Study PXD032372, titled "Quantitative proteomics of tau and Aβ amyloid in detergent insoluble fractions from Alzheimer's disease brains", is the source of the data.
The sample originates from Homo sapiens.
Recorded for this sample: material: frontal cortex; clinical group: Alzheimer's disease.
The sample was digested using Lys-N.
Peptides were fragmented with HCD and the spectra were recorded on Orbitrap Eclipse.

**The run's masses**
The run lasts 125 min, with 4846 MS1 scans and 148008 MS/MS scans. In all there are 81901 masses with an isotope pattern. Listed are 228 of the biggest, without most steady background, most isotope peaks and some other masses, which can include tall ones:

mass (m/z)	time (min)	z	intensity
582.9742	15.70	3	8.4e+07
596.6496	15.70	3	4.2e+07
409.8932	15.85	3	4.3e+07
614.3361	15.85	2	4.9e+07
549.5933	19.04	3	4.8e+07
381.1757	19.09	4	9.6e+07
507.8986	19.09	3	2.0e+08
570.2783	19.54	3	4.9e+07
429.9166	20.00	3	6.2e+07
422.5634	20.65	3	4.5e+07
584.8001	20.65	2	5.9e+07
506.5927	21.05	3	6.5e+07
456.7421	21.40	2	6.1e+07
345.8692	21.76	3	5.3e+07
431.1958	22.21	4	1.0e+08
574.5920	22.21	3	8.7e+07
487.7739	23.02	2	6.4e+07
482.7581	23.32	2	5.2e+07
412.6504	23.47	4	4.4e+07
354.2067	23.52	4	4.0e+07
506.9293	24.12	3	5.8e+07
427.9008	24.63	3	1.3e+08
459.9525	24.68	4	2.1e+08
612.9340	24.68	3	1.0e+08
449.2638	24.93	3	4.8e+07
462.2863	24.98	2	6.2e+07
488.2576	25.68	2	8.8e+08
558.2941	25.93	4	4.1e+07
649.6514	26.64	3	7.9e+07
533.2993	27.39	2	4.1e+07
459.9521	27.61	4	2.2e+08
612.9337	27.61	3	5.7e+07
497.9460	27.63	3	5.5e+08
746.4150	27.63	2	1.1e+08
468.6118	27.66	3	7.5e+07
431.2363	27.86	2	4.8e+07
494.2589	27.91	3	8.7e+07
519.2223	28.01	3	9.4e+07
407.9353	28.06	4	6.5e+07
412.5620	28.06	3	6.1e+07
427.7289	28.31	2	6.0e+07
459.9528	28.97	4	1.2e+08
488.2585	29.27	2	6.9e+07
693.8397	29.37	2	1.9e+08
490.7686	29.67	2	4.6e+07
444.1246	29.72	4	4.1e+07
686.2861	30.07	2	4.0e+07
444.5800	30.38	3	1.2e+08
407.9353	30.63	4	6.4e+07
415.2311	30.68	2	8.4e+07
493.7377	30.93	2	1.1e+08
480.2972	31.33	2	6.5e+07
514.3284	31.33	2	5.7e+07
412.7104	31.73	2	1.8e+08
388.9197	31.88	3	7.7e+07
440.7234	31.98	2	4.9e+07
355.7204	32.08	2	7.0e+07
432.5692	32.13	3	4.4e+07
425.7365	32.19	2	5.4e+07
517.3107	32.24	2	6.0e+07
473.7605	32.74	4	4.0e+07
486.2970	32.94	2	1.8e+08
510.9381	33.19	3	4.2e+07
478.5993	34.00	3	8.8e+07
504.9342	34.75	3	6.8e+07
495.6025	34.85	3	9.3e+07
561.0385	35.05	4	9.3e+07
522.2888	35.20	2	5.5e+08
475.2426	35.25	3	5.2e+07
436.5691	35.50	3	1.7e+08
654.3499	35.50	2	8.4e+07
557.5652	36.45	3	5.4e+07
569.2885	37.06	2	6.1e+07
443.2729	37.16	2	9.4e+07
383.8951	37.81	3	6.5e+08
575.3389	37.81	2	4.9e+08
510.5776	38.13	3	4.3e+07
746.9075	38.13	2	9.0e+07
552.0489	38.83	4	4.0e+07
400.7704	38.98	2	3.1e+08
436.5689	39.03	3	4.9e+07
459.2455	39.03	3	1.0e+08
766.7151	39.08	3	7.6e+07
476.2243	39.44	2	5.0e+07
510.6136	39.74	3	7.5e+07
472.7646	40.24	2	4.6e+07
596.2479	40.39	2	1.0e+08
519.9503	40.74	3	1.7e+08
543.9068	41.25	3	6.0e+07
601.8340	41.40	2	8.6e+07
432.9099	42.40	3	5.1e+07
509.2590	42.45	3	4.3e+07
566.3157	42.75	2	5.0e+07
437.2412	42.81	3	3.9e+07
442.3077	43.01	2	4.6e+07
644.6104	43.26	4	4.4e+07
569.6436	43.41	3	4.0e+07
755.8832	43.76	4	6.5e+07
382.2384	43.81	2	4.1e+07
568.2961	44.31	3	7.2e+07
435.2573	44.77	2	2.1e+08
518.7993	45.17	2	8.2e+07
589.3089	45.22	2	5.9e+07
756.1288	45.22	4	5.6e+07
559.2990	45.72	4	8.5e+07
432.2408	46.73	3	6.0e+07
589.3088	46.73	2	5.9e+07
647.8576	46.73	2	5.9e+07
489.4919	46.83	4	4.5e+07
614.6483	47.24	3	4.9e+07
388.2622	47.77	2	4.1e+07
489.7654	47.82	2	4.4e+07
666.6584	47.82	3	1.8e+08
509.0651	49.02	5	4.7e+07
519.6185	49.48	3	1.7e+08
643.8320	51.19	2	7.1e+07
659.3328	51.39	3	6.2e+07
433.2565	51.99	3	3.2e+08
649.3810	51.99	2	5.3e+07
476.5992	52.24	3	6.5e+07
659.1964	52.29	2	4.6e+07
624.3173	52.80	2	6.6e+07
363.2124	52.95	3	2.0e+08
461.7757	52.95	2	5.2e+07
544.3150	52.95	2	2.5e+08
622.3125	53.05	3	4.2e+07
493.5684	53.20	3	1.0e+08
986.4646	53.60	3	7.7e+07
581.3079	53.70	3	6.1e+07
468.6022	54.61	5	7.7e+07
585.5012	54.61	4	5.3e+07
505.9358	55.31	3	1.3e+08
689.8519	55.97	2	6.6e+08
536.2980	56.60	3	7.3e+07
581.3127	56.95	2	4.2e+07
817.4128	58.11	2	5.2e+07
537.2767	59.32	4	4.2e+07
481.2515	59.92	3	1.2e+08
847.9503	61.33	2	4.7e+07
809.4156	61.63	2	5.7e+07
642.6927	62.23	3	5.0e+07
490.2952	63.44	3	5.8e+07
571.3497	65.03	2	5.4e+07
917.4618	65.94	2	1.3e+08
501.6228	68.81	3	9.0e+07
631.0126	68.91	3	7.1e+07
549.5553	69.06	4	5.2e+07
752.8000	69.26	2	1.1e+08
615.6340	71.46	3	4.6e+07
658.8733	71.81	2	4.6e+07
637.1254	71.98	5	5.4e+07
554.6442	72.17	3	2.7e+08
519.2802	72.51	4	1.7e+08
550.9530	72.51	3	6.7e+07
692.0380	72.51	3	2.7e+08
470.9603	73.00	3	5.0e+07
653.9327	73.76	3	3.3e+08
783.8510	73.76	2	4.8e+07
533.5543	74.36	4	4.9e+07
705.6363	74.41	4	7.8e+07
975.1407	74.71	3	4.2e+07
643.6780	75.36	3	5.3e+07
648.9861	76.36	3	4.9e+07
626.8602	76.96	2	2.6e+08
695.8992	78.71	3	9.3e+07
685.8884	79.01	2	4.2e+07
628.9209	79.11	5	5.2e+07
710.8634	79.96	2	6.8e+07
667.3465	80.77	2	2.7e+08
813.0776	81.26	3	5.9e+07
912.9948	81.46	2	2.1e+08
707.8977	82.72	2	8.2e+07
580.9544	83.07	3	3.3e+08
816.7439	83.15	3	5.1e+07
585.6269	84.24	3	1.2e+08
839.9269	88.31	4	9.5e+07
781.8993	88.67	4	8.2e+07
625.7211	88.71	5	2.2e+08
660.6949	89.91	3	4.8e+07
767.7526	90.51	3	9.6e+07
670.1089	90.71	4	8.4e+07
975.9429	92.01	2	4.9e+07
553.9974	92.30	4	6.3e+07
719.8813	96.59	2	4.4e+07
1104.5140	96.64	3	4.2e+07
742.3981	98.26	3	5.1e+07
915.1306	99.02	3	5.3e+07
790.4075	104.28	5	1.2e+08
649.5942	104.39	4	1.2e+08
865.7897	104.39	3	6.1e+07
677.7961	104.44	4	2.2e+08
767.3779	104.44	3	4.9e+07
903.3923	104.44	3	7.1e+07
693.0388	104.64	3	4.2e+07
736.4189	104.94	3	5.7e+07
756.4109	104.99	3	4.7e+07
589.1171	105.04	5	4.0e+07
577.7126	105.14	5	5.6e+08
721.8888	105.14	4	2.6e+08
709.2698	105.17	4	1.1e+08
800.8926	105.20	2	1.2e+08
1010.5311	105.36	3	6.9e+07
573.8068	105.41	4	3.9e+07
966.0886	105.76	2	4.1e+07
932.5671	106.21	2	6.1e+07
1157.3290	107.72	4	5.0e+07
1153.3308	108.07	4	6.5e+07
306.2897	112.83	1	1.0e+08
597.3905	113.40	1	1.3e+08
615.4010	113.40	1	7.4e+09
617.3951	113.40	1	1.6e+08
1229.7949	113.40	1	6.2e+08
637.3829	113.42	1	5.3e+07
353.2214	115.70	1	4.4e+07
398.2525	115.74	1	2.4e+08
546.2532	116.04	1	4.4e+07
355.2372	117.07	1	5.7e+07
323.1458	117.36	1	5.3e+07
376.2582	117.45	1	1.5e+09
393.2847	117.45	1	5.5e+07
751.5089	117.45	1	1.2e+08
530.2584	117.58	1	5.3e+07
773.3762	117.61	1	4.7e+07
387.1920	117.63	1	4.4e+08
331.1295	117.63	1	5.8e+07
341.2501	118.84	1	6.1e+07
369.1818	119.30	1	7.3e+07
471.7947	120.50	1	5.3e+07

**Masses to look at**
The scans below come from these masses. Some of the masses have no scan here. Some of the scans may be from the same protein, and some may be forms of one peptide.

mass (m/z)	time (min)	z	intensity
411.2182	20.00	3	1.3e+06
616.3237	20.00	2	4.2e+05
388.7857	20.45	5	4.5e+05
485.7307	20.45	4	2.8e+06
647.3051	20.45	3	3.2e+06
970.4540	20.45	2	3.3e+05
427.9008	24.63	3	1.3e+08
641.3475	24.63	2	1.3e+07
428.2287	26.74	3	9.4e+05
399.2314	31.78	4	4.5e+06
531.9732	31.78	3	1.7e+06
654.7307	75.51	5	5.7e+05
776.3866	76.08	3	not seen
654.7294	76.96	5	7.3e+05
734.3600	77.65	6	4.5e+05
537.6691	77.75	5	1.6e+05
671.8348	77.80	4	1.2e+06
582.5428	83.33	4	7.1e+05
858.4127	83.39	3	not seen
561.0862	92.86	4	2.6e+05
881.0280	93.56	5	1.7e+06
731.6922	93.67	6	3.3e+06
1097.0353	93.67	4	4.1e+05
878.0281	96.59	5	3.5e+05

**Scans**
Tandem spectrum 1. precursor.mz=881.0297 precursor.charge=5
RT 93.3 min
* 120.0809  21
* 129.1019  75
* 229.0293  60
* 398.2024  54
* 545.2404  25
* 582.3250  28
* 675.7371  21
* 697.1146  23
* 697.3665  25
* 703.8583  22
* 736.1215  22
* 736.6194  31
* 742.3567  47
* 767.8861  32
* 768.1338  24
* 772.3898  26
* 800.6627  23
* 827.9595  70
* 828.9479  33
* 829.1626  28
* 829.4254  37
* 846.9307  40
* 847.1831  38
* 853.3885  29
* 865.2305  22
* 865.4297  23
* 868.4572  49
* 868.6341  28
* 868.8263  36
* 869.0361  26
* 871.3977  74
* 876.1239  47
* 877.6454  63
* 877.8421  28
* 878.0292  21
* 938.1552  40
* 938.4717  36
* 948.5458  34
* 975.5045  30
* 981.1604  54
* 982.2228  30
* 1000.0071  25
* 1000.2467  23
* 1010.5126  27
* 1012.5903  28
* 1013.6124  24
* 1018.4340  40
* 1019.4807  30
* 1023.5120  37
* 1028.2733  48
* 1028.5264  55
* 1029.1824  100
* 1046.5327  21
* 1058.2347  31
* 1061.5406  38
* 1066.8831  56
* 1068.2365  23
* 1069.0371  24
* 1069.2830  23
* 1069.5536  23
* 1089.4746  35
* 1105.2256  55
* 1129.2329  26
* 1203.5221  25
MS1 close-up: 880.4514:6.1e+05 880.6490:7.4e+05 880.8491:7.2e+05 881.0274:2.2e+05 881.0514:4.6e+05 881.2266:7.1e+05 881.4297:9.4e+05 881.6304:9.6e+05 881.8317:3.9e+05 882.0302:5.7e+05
Peaks accounted for: y3+ 398.20 | y5+ 582.33 | y6+ 742.36 | y7+ 871.40 | y8+ 1018.43 | y9+ 1089.47 | y9++ 545.24 | y10+ 1203.52 | b14++ 827.96 | b16++ 948.55 | b17++ 1012.59 | b22+++ 876.12 | b23+++ 938.16 | b24+++ 981.16 | b26+++ 1029.18 | b27+++ 1066.88 | y7-H2O+ 853.39 | imm. F 120.08
Rank 1: KLQNQRGGRIFLQDIKKPDC[Carbamidomethyl]DDWESGLNAM[Oxidation]EC[Carbamidomethyl]ALHLE
Match probability: 90%
Source protein: Ferritin heavy chain (FTH1, P02794)

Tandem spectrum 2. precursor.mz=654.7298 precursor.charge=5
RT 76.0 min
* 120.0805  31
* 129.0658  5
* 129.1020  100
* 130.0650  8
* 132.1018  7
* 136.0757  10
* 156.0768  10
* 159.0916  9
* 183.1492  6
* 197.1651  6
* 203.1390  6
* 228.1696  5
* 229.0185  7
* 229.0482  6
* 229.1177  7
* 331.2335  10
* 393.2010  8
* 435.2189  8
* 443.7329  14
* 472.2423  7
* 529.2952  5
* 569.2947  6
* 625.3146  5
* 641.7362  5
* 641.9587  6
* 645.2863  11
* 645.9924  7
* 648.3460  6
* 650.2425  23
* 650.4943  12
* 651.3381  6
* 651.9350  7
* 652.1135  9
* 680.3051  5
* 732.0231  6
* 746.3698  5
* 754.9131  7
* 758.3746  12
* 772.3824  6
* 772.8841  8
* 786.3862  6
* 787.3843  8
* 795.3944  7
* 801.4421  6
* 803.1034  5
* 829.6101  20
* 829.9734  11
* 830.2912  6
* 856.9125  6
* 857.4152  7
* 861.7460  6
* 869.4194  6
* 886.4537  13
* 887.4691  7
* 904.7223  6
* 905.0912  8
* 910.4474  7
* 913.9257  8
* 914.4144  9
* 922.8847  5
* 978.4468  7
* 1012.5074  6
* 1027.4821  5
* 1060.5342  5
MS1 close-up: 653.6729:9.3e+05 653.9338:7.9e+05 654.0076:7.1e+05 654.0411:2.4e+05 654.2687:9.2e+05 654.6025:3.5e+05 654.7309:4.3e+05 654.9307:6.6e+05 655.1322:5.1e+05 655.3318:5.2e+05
Peaks accounted for: y1+ 132.10 | y2+ 203.14 | y3+ 331.23 | y7+ 801.44 | y15++ 910.45 | y19+++ 795.39 | b5+ 529.30 | b8+ 886.45 | b8++ 443.73 | b10+++ 393.20 | b14++ 856.91 | b21+++ 861.75 | b8-NH3+ 869.42 | b8-NH3++ 435.22 | imm. F 120.08 | imm. Y 136.08 | b14++ 13C 857.42
Rank 1: KLATDKNDPH[Carbamidomethyl]LC[Carbamidomethyl]DFIETHYLNEQVKAI
Match probability: 20%
Alternative assignments: KLATDKNDPHLC[Carbamidomethyl]DFIETH[Carbamidomethyl]YLNEQVKAI (confidence 5%); KLATDKNDPHLC[Carbamidomethyl]D[Carbamidomethyl]FIETHYLNEQVKAI (confidence 5%)
Source protein: Ferritin heavy chain (FTH1, P02794), if the peptide is right

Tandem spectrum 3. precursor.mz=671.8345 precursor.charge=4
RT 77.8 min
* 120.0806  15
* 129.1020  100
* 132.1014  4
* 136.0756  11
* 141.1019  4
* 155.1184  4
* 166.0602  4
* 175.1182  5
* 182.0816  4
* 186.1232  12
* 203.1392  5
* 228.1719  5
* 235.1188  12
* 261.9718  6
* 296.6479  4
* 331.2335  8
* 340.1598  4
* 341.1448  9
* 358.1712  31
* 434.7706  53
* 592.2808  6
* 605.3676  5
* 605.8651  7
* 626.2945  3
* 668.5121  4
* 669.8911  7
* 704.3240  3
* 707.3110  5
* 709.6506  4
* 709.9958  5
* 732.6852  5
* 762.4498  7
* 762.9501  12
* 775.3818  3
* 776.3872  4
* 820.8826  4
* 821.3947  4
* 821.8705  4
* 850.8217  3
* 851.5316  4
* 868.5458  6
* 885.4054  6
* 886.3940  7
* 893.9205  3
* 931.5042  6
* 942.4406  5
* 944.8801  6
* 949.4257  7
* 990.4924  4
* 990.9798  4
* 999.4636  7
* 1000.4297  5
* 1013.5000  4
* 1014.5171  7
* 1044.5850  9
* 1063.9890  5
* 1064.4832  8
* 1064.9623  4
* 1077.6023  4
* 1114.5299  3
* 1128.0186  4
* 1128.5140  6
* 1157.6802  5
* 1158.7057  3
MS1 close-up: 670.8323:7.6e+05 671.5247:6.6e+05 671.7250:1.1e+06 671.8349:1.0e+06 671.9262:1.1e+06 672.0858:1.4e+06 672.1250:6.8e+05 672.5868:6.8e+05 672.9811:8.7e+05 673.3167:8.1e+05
Peaks accounted for: y1+ 132.10 | y2+ 203.14 | y3+ 331.23 | y9+ 1077.60 | y16++ 990.49 | y19+++ 776.39 | b3+ 358.17 | b5+ 592.28 | b5++ 296.65 | b15++ 942.44 | b16++ 999.46 | b17++ 1063.99 | b17+++ 709.65 | b18++ 1128.02 | b3-H2O+ 340.16 | b3-NH3+ 341.14 | imm. F 120.08 | imm. Y 136.08 | b17++ 13C 1064.48 | b18++ 13C 1128.51
Rank 1: KNDPHLC[Carbamidomethyl]DFIETHYLNEQVKAI
Match probability: 99%
Source protein: Ferritin heavy chain (FTH1, P02794)

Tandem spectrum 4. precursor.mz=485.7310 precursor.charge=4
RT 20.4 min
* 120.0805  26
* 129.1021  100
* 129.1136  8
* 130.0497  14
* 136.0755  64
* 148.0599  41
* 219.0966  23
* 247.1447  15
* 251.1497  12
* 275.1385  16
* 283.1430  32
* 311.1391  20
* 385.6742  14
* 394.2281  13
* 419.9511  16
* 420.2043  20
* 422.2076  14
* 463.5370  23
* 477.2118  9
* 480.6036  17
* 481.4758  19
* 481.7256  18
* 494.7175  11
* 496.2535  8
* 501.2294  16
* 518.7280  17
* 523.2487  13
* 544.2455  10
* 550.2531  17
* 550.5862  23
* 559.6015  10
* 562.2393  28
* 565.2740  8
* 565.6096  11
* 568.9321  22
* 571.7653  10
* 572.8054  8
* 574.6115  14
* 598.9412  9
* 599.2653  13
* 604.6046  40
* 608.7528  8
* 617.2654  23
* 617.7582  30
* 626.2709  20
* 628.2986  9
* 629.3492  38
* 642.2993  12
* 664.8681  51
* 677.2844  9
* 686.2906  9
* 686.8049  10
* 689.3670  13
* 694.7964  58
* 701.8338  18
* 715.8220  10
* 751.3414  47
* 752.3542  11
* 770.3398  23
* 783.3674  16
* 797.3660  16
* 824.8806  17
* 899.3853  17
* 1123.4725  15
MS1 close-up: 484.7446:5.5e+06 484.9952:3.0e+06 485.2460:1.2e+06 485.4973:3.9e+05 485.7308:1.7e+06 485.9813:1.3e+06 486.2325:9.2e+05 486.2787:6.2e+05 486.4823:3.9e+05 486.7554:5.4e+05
Peaks accounted for: y1+ 148.06 | y2+ 219.10 | y6+ 770.34 | y6++ 385.67 | y7+ 899.39 | y8++ 518.73 | y9+ 1123.47 | y9++ 562.24 | y10++ 626.27 | y11++ 694.80 | y11+++ 463.54 | y12++ 751.34 | y12+++ 501.23 | y13++ 824.88 | y13+++ 550.25 | y14+++ 604.60 | b5+ 689.37 | b13+++ 574.61 | y1-H2O+ 130.05 | y10-H2O++ 617.27 | y10-NH3++ 617.76 | y11-NH3++ 686.29 | b2-NH3+ 275.14 | b3-NH3+ 422.21 | p-NH3++++ 481.48 | internal-LH 251.15 | internal-YF-CO 283.14 | internal-YF 311.14 | imm. F 120.08 | imm. R 129.11 | imm. Y 136.08 | p-NH3++++ 13C 481.73 | y13+++ 13C 550.59
Rank 1: KYFLHQSHEEREHAE
Match probability: 99%
Source protein: Ferritin heavy chain (FTH1, P02794)

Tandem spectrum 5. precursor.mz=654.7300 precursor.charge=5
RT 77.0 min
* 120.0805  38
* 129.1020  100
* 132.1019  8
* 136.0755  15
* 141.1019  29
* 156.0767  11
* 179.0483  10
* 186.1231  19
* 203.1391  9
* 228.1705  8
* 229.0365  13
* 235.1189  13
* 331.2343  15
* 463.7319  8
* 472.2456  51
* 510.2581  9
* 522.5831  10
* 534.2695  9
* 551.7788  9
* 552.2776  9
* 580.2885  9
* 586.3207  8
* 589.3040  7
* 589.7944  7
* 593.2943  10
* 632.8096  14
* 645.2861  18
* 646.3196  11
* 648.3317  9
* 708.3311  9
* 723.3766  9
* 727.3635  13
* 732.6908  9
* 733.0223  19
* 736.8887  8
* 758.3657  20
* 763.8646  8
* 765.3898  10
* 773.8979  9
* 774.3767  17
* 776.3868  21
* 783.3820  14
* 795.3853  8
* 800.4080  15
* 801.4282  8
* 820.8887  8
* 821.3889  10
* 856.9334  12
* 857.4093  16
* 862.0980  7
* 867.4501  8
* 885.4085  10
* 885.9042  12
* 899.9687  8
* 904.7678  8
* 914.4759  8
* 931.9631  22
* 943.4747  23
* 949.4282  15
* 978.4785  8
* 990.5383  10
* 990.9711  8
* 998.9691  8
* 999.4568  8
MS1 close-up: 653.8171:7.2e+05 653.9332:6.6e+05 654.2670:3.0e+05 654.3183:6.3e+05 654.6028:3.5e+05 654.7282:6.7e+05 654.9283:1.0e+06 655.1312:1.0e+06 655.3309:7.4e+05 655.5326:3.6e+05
Peaks accounted for: y1+ 132.10 | y2+ 203.14 | y3+ 331.23 | y19+++ 776.39 | b1+ 186.12 | b5+ 586.32 | b8+ 943.47 | b8++ 472.25 | b10++ 589.30 | b13++ 783.38 | b13+++ 522.58 | b22+++ 904.77 | b2-H2O++ 141.10 | b8-NH3++ 463.73 | b10-H2O++ 580.29 | b13-H2O++ 774.38 | imm. F 120.08 | imm. Y 136.08
Rank 1: [Carbamidomethyl]-KLATDKNDPHLC[Carbamidomethyl]DFIETHYLNEQVKAI
Match probability: 15%
Alternative assignments: KLATD[Carbamidomethyl]KNDPHLC[Carbamidomethyl]DFIETHYLNEQVKAI (confidence 10%); K[Carbamidomethyl]LATDKNDPHLC[Carbamidomethyl]DFIETHYLNEQVKAI (confidence 5%)
Source protein: Ferritin heavy chain (FTH1, P02794), if the peptide is right

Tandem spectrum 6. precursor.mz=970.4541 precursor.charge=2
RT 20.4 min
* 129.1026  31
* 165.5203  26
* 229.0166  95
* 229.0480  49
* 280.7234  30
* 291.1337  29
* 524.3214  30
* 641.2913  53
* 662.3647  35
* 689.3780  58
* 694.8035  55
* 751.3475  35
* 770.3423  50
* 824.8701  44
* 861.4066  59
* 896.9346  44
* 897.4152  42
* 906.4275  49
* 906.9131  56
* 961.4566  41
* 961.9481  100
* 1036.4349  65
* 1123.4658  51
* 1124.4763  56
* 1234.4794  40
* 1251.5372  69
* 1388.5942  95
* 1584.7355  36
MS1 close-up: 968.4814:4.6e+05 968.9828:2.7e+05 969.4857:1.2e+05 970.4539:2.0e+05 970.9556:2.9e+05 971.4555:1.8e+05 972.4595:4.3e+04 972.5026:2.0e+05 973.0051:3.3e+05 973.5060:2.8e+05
Same neutral mass as scan 4, at another charge and at about the same time. Shared peaks include that scan's b5+, y6+, y9+, y11++, y12++ and y13++.
Peaks accounted for: y5+ 641.29 | y6+ 770.34 | y8+ 1036.43 | y9+ 1123.47 | y10+ 1251.54 | y11+ 1388.59 | y11++ 694.80 | y12++ 751.35 | y13++ 824.87 | b5+ 689.38 | b12+ 1584.74 | b13++ 861.41 | b14++ 896.93 | y14-H2O++ 897.42 | p-H2O++ 961.46 | p-NH3++ 961.95 | y9+ 13C 1124.48
Rank 1: KYFLHQSHEEREHAE
Match probability: 99%
Source protein: Ferritin heavy chain (FTH1, P02794)

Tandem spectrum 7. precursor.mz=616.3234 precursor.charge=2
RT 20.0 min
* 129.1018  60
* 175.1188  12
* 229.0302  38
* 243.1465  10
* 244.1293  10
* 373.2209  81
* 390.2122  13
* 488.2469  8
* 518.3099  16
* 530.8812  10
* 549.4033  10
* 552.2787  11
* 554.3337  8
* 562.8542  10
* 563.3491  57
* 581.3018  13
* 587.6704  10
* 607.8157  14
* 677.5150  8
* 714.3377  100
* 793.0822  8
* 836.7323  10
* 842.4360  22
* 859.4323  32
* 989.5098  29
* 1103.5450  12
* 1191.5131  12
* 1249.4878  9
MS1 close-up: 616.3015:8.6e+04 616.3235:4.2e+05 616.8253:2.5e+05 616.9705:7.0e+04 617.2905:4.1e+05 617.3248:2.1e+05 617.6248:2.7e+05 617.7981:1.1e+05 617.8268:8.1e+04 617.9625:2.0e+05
Peaks accounted for: y1+ 175.12 | y3+ 373.22 | y4+ 488.25 | y6+ 714.34 | y7+ 842.44 | y8+ 989.51 | y9+ 1103.55 | y9++ 552.28 | b2+ 243.15 | b3+ 390.21 | b4+ 518.31 | b7+ 859.43 | p-NH3++ 607.82
Rank 1: KNFKPEDPTR
Match probability: 99%
Source protein: Dynamin-3 (DNM3, Q9UQ16)

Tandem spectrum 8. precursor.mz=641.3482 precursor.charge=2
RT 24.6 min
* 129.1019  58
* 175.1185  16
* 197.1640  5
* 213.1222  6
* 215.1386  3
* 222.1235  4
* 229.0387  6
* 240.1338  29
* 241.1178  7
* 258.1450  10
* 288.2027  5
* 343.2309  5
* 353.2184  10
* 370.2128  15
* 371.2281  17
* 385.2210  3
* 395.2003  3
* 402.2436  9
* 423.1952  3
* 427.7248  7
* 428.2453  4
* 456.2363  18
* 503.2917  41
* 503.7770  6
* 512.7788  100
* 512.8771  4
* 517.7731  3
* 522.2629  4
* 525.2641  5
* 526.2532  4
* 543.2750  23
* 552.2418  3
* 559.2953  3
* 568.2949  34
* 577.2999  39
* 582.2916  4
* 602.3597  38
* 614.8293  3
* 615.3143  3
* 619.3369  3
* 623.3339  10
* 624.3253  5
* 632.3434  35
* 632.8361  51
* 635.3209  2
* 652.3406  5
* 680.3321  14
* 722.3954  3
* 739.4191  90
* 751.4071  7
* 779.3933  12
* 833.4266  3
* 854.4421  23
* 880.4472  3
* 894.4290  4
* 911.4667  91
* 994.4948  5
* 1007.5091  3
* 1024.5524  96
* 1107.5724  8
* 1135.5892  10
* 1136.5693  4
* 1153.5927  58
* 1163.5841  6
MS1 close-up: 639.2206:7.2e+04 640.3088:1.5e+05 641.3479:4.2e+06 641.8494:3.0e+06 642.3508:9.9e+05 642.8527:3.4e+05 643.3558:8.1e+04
Peaks accounted for: y1+ 175.12 | y2+ 288.20 | y3+ 402.24 | y4+ 503.29 | y5+ 602.36 | y6+ 739.42 | y6++ 370.21 | y7+ 854.44 | y7++ 427.72 | y8+ 911.47 | y8++ 456.24 | y9+ 1024.55 | y9++ 512.78 | y10+ 1153.59 | y10++ 577.30 | b2+ 258.15 | b3+ 371.23 | b4+ 428.25 | b5+ 543.28 | b6+ 680.33 | b7+ 779.39 | b8+ 880.45 | b9+ 994.49 | b10+ 1107.57 | y3-NH3+ 385.22 | y6-NH3+ 722.40 | y8-NH3+ 894.43 | y9-H2O++ 503.78 | y10-H2O+ 1135.59 | y10-NH3+ 1136.57 | y10-H2O++ 568.29 | b2-H2O+ 240.13 | b2-NH3+ 241.12 | b3-H2O+ 353.22 | b5-H2O+ 525.26 | b5-NH3+ 526.25 | a3+ 343.23 | a6+ 652.34 | a7+ 751.41 | p-H2O++ 632.34 | p-NH3++ 632.84 | internal-LGDH 423.20
Rank 1: KELGDHVTNLR
Match probability: 99%
Source protein: Ferritin heavy chain (FTH1, P02794)

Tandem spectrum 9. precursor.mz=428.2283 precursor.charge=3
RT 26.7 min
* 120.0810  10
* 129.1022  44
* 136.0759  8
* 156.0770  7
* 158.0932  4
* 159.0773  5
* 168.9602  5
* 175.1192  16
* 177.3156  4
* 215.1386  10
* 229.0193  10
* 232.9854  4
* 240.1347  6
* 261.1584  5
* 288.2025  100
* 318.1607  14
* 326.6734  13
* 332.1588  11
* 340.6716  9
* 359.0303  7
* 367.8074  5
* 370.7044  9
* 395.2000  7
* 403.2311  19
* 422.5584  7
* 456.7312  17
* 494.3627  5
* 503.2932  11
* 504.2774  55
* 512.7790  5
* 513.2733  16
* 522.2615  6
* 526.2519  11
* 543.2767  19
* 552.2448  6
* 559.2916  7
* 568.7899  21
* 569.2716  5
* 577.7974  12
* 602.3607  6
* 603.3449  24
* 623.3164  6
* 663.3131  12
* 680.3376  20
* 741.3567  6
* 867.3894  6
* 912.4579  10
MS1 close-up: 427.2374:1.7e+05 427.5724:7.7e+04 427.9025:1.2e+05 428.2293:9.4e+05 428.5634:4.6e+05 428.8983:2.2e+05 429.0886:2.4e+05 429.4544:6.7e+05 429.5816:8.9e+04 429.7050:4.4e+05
Relative to scan 8, this peptide measures about 0.98 Da heavier. The peaks in common include that scan's b5+, b6+, y1+ and y2+. Moved by the same mass, divided by the ion's charge: scan 8's y3+ to 403.23, y4+ to 504.28, y5+ to 603.34, y6++ to 370.70, y8+ to 912.46.
Peaks accounted for: y1+ 175.12 | y2+ 288.20 | y3+ 403.23 | y4+ 504.28 | y5+ 603.34 | y6++ 370.70 | y8+ 912.46 | y8++ 456.73 | y9++ 513.27 | y10++ 577.80 | b5+ 543.28 | b6+ 680.34 | b6++ 340.67 | y1-NH3+ 158.09 | y10-H2O++ 568.79 | b2-H2O+ 240.13 | b5-NH3+ 526.25 | b6-NH3+ 663.31 | b6-NH3++ 332.16 | p-NH3+++ 422.56
Rank 1: KELGDHVTN[Deamidated]LR
Match probability: 99%
Source protein: Ferritin heavy chain (FTH1, P02794)

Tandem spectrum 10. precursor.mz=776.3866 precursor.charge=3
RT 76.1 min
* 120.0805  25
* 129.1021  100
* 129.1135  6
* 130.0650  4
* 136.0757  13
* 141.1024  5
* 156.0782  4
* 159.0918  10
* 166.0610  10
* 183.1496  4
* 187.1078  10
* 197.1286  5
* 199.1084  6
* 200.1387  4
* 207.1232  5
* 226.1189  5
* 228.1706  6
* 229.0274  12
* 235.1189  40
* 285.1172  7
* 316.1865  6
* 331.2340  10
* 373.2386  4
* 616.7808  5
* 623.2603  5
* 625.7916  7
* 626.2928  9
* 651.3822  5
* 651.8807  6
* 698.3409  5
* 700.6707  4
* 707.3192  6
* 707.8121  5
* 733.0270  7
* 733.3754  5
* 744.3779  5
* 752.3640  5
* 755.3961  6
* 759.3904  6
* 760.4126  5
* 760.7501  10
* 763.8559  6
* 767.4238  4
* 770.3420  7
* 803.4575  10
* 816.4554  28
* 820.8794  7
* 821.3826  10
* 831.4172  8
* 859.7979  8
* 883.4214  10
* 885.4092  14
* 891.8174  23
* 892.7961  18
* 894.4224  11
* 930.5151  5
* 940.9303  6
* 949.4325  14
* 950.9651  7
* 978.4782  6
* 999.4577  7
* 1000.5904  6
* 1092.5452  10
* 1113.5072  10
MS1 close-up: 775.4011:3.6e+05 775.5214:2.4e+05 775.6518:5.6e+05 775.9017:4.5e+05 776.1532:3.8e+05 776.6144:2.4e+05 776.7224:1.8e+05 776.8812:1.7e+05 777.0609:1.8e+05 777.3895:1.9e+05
Compared with scan 3, the neutral mass is about 357.17 Da lighter. Recurring here: that scan's y3+. Moved by the same mass, divided by the ion's charge: scan 3's b15++ to 763.86 (b12++ here), b16++ to 820.88 (b13++ here), b17++ to 885.41 (b14++ here), b18++ to 949.43 (b15++ here).
Peaks accounted for: y3+ 331.23 | b2+ 235.12 | b5+ 623.26 | b6+ 770.34 | b7+ 883.42 | b9+ 1113.51 | b10++ 625.79 | b11++ 707.32 | b12++ 763.86 | b13++ 820.88 | b14++ 885.41 | b15++ 949.43 | b10-H2O++ 616.78 | b15-NH3++ 940.93 | a2+ 207.12 | imm. F 120.08 | imm. Y 136.08 | b10++ 13C 626.29 | b13++ 13C 821.38
Rank 1: PHLC[Carbamidomethyl]DFIETHYLNEQVKAI
Match probability: 99%
Source protein: Ferritin heavy chain (FTH1, P02794)

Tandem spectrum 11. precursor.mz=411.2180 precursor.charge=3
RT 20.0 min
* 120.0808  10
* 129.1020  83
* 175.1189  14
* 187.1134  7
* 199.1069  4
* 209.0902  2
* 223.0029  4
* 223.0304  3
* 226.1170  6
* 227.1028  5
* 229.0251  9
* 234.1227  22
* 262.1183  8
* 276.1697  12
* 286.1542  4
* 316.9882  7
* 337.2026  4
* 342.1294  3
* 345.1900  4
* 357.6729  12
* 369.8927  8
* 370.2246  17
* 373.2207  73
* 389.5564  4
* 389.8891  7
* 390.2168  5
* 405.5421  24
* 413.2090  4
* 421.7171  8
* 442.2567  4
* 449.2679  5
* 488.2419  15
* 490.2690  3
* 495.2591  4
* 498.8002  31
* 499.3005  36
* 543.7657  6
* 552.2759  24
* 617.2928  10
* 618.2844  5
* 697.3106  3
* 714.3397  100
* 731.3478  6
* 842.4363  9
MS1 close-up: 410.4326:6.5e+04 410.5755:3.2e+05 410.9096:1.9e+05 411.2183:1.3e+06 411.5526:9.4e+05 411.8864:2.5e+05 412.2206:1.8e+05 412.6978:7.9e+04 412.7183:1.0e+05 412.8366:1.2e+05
The same neutral mass as scan 7, at another charge and at about the same time. Recurring here: that scan's b3+, y1+, y3+, y4+, y6+, y7+ and y9++.
Peaks accounted for: y1+ 175.12 | y2+ 276.17 | y3+ 373.22 | y3++ 187.11 | y4+ 488.24 | y5+ 617.29 | y6+ 714.34 | y6++ 357.67 | y7+ 842.44 | y7++ 421.72 | y8++ 495.26 | y9++ 552.28 | b3+ 390.22 | y6-NH3+ 697.31 | y7-NH3++ 413.21 | y9-NH3++ 543.77 | b2-NH3+ 226.12 | p-NH3+++ 405.54 | internal-PT 199.11 | internal-PE-H2O 209.09 | internal-PE 227.10 | internal-NF-CO 234.12 | internal-NF 262.12 | internal-PED 342.13 | imm. F 120.08
Rank 1: KNFKPEDPTR
Match probability: 99%
Source protein: Dynamin-3 (DNM3, Q9UQ16)

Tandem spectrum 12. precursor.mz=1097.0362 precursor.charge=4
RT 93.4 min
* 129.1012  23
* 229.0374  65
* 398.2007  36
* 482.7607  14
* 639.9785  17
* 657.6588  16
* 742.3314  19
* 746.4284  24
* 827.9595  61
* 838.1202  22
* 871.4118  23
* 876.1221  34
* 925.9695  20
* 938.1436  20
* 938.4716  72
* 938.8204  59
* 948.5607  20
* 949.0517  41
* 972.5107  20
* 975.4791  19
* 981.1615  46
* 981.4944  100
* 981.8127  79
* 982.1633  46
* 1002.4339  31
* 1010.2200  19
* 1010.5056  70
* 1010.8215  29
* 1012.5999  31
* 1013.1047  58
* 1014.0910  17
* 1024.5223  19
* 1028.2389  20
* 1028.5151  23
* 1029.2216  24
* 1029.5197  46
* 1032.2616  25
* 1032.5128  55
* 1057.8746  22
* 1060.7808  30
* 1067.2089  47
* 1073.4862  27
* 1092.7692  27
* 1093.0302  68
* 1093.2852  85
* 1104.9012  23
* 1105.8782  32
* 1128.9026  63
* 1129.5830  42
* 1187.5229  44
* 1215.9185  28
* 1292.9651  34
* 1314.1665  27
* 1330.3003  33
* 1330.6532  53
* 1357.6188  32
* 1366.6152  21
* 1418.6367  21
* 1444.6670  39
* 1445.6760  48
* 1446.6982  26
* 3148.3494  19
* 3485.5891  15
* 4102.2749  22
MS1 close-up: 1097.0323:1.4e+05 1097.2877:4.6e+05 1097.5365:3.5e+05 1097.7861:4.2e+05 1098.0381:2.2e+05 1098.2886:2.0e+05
Relative to scan 1, the neutral mass is about 16.00 Da lighter. The peaks in common include scan 1's b14++, b16++, b17++, b22+++, b23+++, b24+++, y3+ and y7+. Moved by the same mass: scan 1's y8+ to 1002.43, y9+ to 1073.49, y10+ to 1187.52.
Peaks accounted for: y3+ 398.20 | y7+ 871.41 | y8+ 1002.43 | y9+ 1073.49 | y10+ 1187.52 | y12+ 1357.62 | y13+ 1444.67 | b14++ 827.96 | b16++ 948.56 | b17++ 1012.60 | b22+++ 876.12 | b23+++ 938.14 | b24+++ 981.16 | b28+++ 1104.90 | y29-H2O+ 3485.59 | p-NH3++++ 1092.77 | b24+++ 13C 981.49 | b17++ 13C 1013.10 | y13+ 13C 1445.68
Rank 1: KLQNQRGGRIFLQDIKKPDC[Carbamidomethyl]DDWESGLNAMEC[Carbamidomethyl]ALHLE
Match probability: 90%
Source protein: Ferritin heavy chain (FTH1, P02794)

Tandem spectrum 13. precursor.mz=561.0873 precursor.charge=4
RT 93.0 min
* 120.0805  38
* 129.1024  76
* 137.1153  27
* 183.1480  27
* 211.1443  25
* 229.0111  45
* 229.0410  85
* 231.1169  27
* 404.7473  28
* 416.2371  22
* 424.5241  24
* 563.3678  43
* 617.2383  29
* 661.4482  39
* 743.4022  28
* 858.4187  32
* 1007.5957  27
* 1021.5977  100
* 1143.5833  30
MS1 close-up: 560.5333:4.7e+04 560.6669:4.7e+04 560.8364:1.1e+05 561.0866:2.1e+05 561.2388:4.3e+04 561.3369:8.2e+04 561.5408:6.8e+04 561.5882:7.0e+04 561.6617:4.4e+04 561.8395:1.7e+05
Peaks accounted for: y6+ 743.40 | y7+ 858.42 | y10+ 1143.58 | y18++ 1007.60 | b5+ 563.37 | b2-NH3+ 211.14 | imm. F 120.08
Rank 1: KVVVHPLVLLSVVDHFNRIG
Match probability: 90%
Source protein: 26S proteasome non-ATPase regulatory subunit 7 (PSMD7, P51665)

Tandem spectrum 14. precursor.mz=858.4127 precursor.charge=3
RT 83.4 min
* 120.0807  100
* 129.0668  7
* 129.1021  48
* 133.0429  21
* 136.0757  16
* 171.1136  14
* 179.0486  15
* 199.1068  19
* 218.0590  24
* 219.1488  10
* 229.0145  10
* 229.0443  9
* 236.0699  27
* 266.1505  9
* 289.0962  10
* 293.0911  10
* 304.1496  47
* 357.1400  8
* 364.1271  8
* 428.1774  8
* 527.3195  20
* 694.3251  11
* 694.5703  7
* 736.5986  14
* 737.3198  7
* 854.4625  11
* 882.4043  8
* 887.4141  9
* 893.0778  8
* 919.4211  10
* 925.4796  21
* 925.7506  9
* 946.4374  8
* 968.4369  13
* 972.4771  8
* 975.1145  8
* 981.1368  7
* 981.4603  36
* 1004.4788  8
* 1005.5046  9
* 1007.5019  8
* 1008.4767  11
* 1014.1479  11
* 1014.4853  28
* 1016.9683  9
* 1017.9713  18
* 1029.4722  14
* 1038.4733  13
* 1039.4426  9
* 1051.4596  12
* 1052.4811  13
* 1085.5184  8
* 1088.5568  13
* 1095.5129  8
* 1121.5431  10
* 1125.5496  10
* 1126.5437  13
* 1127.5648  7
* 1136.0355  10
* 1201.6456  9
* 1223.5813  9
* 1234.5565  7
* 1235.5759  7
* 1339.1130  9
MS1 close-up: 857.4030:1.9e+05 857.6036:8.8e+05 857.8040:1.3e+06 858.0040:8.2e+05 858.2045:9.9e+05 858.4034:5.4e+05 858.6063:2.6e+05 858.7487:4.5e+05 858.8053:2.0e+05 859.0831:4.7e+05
Peaks accounted for: y3+ 304.15 | b5+ 527.32 | b8+ 854.46 | b10+ 1088.56 | b11+ 1201.65 | y10-H2O+ 1039.44 | b4-NH3++ 199.11 | b21-H2O++ 1126.54 | imm. Y 136.08
Rank 1: KDLGLPTEAYISVEEVHDDGTPTS
Match probability: 60%
Source protein: 26S proteasome non-ATPase regulatory subunit 7 (PSMD7, P51665), if the peptide is right

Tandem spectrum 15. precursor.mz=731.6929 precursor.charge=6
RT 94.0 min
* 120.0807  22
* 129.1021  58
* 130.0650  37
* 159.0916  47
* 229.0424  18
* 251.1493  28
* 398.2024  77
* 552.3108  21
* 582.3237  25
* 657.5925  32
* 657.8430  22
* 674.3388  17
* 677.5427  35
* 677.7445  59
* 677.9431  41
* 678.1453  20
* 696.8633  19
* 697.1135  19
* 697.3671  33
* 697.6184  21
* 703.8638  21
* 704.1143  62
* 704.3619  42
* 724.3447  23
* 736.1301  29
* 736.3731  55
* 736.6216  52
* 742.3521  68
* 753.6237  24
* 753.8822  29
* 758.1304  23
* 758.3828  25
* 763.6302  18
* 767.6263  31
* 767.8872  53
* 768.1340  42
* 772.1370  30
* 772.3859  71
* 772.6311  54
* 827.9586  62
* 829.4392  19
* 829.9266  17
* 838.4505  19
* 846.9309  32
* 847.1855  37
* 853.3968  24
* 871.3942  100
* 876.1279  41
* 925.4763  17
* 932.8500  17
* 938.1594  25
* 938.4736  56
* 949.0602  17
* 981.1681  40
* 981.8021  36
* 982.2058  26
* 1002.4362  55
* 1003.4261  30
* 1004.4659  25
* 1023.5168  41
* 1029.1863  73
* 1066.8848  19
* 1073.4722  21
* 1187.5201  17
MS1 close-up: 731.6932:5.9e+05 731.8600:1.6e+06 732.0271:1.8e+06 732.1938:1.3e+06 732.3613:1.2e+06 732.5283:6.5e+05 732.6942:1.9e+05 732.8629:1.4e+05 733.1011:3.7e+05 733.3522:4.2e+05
Same neutral mass as scan 12, in a different charge state. Shared peaks include scan 12's b22+++, b23+++, b24+++, y3+, y7+, y8+, y9+ and y10+.
Peaks accounted for: y3+ 398.20 | y5+ 582.32 | y6+ 742.35 | y7+ 871.39 | y8+ 1002.44 | y9+ 1073.47 | y10+ 1187.52 | b14++ 827.96 | b14+++ 552.31 | b22+++ 876.13 | b23+++ 938.16 | b24+++ 981.17 | b26+++ 1029.19 | b27+++ 1066.88 | y6-H2O+ 724.34 | y7-H2O+ 853.40 | imm. F 120.08 | imm. W 159.09
Rank 1: KLQNQRGGRIFLQDIKKPDC[Carbamidomethyl]DDWESGLNAMEC[Carbamidomethyl]ALHLE
Match probability: 90%
Source protein: Ferritin heavy chain (FTH1, P02794)

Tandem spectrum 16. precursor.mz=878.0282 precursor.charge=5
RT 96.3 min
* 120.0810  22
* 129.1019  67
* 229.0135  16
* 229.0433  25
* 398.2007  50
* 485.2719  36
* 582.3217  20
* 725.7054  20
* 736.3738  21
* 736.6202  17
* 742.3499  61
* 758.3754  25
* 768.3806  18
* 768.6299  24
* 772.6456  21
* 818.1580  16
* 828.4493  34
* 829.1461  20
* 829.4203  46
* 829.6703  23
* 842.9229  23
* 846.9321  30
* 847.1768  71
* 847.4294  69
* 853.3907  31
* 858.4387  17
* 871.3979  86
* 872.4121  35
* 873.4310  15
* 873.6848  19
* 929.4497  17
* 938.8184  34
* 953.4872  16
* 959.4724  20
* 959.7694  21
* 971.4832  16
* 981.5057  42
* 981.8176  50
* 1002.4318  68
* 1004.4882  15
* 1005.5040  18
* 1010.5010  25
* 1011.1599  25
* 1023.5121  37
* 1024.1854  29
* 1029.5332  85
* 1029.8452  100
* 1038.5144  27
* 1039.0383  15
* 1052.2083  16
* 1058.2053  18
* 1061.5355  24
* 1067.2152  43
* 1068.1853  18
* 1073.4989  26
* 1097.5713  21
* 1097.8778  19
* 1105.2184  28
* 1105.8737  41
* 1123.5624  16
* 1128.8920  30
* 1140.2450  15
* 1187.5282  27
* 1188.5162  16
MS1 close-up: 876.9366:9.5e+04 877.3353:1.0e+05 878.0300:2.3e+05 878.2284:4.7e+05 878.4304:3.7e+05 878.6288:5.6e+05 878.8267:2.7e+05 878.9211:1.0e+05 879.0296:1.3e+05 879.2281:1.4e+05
Relative to scan 12, the neutral mass is about 0.99 Da heavier. Shared peaks include scan 12's y3+, y7+, y8+ and y10+. Shifted by that mass, divided by the ion's charge: scan 12's b14++ to 828.45, b24+++ to 981.51, b28+++ to 1105.22.
Peaks accounted for: y3+ 398.20 | y5+ 582.32 | y6+ 742.35 | y7+ 871.40 | y8+ 1002.43 | y10+ 1187.53 | b4+ 485.27 | b14++ 828.45 | b24+++ 981.51 | b25+++ 1010.50 | b27+++ 1067.22 | b28+++ 1105.22 | b29+++ 1128.89 | y7-H2O+ 853.39 | imm. F 120.08
Rank 1: KLQN[Deamidated]QRGGRIFLQDIKKPDC[Carbamidomethyl]DDWESGLNAMEC[Carbamidomethyl]ALHLE
Match probability: 70%
Alternative assignments: KLQ[Deamidated]NQRGGRIFLQDIKKPDC[Carbamidomethyl]DDWESGLNAMEC[Carbamidomethyl]ALHLE (confidence 5%)
Source protein: Ferritin heavy chain (FTH1, P02794), if the peptide is right

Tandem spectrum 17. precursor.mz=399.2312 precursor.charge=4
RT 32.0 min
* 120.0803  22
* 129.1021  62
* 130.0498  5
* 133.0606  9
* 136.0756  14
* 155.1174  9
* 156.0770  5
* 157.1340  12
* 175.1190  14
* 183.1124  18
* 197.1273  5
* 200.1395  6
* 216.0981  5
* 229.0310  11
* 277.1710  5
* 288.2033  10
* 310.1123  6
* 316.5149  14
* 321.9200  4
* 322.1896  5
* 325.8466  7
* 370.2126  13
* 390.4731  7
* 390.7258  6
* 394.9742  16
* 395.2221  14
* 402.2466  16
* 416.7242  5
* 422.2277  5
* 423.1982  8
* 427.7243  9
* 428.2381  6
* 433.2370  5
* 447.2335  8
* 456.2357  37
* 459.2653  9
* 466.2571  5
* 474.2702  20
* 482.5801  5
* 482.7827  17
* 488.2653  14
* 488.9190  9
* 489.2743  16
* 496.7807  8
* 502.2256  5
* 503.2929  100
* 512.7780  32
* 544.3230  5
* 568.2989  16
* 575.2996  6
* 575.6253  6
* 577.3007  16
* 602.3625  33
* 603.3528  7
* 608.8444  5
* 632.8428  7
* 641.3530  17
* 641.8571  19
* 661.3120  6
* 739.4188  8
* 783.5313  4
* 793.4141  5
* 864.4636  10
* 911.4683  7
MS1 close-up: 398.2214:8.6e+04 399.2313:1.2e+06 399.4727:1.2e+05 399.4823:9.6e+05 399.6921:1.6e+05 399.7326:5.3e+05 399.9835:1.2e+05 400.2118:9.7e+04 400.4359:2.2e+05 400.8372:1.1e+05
Relative to scan 8, this peptide measures about 312.21 Da heavier. Shared peaks include that scan's y5+, y6+, y6++, y7++, y8+, y8++, y9++ and y10++.
Peaks accounted for: y1+ 175.12 | y2+ 288.20 | y3+ 402.25 | y4+ 503.29 | y5+ 602.36 | y6+ 739.42 | y6++ 370.21 | y7++ 427.72 | y8+ 911.47 | y8++ 456.24 | y9++ 512.78 | y10++ 577.30 | y11++ 641.35 | y13+++ 489.27 | b2+ 200.14 | b9++ 496.78 | y8-H2O++ 447.23 | y10-H2O++ 568.30 | y11-NH3++ 632.84 | b2-NH3+ 183.11 | b5-NH3++ 277.17 | b9-NH3++ 488.27 | p-NH3++++ 394.97 | internal-TN 216.10 | internal-GDH 310.11 | internal-LGDH 423.20 | p-NH3++++ 13C 395.22 | y11++ 13C 641.86
Rank 1: KAIKELGDHVTNLR
Match probability: 99%
Source protein: Ferritin heavy chain (FTH1, P02794)

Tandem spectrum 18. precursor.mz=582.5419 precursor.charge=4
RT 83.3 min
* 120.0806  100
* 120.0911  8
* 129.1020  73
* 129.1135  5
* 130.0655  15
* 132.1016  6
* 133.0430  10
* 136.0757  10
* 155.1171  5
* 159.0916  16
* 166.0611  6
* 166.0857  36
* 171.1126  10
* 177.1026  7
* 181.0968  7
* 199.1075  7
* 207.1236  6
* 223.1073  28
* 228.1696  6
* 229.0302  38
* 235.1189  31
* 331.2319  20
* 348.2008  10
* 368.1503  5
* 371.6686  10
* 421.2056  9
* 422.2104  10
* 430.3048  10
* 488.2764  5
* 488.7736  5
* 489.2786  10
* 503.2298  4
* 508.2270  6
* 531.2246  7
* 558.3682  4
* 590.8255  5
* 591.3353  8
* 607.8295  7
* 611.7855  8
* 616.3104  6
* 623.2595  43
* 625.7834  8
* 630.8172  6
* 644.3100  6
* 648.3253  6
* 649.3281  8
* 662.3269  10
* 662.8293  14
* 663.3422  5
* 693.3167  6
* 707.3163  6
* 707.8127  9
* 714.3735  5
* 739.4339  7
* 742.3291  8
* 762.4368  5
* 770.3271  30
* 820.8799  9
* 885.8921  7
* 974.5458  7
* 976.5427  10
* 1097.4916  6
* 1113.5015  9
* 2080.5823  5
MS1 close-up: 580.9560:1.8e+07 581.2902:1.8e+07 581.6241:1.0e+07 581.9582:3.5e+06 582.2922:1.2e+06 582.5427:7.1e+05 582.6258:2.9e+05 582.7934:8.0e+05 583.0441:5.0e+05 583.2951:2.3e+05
Same neutral mass as scan 10, in a different charge state, but 7 min later. Shared peaks include that scan's b2+, b5+, b6+, b9+, b10++, b11++, b13++ and y3+.
Peaks accounted for: y1+ 132.10 | y3+ 331.23 | y4+ 430.30 | y10++ 607.83 | b2+ 235.12 | b3+ 348.20 | b4+ 508.23 | b5+ 623.26 | b6+ 770.33 | b9+ 1113.50 | b10++ 625.78 | b11++ 707.32 | b13++ 820.88 | a2+ 207.12 | a6+ 742.33 | imm. F 120.08 | imm. C(cam) 133.04 | imm. Y 136.08 | b11++ 13C 707.81
Rank 1: PHLC[Carbamidomethyl]DFIETHYLNEQVKAI
Match probability: 99%
Source protein: Ferritin heavy chain (FTH1, P02794)

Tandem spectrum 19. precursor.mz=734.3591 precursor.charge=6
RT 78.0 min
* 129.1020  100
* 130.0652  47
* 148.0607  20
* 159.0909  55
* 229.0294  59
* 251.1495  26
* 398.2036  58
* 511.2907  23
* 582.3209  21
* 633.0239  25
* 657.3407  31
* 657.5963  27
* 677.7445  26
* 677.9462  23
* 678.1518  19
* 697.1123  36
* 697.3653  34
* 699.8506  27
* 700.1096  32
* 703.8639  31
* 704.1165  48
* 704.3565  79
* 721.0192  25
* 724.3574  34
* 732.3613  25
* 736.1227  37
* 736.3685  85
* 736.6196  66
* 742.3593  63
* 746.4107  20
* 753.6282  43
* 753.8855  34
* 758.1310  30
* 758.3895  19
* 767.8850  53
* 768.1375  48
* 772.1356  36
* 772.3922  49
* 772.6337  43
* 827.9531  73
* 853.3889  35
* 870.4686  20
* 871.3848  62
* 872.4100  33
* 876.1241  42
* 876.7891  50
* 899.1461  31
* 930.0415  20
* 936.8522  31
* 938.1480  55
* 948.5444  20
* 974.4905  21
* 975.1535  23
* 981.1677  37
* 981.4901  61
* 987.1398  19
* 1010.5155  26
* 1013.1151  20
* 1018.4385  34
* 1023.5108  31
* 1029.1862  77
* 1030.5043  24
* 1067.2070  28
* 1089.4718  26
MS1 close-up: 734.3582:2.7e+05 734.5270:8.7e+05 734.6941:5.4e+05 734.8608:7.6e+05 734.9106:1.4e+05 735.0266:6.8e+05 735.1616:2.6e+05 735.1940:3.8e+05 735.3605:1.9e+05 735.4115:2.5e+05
Same neutral mass as scan 1, in a different charge state, but 15 min earlier. The peaks in common include scan 1's b24+++, b26+++, y3+, y5+, y6+, y7+, y8+ and y9+.
Peaks accounted for: y1+ 148.06 | y3+ 398.20 | y4+ 511.29 | y5+ 582.32 | y6+ 742.36 | y7+ 871.38 | y8+ 1018.44 | y9+ 1089.47 | b14++ 827.95 | b16++ 948.54 | b22+++ 876.12 | b23+++ 938.15 | b24+++ 981.17 | b26+++ 1029.19 | y6-H2O+ 724.36 | y7-H2O+ 853.39 | imm. W 159.09
Rank 1: KLQNQRGGRIFLQDIKKPDC[Carbamidomethyl]DDWESGLNAM[Oxidation]EC[Carbamidomethyl]ALHLE
Match probability: 90%
Source protein: Ferritin heavy chain (FTH1, P02794)

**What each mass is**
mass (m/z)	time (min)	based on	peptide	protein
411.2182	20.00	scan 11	KNFKPEDPTR	DNM3
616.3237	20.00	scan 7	KNFKPEDPTR	DNM3
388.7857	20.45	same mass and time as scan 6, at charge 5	KYFLHQSHEEREHAE	FTH1
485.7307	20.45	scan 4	KYFLHQSHEEREHAE	FTH1
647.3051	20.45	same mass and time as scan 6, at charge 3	KYFLHQSHEEREHAE	FTH1
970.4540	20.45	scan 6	KYFLHQSHEEREHAE	FTH1
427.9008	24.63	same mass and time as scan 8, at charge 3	KELGDHVTNLR	FTH1
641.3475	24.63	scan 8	KELGDHVTNLR	FTH1
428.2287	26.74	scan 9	KELGDHVTN[Deamidated]LR	FTH1
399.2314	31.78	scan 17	KAIKELGDHVTNLR	FTH1
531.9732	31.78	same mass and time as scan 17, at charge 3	KAIKELGDHVTNLR	FTH1
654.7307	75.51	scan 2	KLATDKNDPH[Carbamidomethyl]LC[Carbamidomethyl]DFIETHYLNEQVKAI (only a guess)	FTH1, if the peptide is right
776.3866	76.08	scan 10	PHLC[Carbamidomethyl]DFIETHYLNEQVKAI	FTH1
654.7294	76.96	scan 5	[Carbamidomethyl]-KLATDKNDPHLC[Carbamidomethyl]DFIETHYLNEQVKAI (only a guess)	FTH1, if the peptide is right
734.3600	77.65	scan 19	KLQNQRGGRIFLQDIKKPDC[Carbamidomethyl]DDWESGLNAM[Oxidation]EC[Carbamidomethyl]ALHLE	FTH1
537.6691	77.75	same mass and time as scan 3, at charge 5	KNDPHLC[Carbamidomethyl]DFIETHYLNEQVKAI	FTH1
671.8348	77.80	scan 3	KNDPHLC[Carbamidomethyl]DFIETHYLNEQVKAI	FTH1
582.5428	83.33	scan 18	PHLC[Carbamidomethyl]DFIETHYLNEQVKAI	FTH1
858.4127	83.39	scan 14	KDLGLPTEAYISVEEVHDDGTPTS (uncertain)	PSMD7, if the peptide is right
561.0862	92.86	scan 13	KVVVHPLVLLSVVDHFNRIG	PSMD7
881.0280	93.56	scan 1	KLQNQRGGRIFLQDIKKPDC[Carbamidomethyl]DDWESGLNAM[Oxidation]EC[Carbamidomethyl]ALHLE	FTH1
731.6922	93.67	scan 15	KLQNQRGGRIFLQDIKKPDC[Carbamidomethyl]DDWESGLNAMEC[Carbamidomethyl]ALHLE	FTH1
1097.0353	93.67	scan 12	KLQNQRGGRIFLQDIKKPDC[Carbamidomethyl]DDWESGLNAMEC[Carbamidomethyl]ALHLE	FTH1
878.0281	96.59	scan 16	KLQN[Deamidated]QRGGRIFLQDIKKPDC[Carbamidomethyl]DDWESGLNAMEC[Carbamidomethyl]ALHLE (uncertain)	FTH1, if the peptide is right

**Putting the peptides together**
- Scans 1, 3, 4, 6, 8, 9, 10, 12, 15, 17, 18 and 19: 6 peptides of Ferritin heavy chain (FTH1, P02794). These scans cover residues 54-68, 72-108 and 125-157 of its 183 residues. Scans 2, 5 and 16 may belong here too.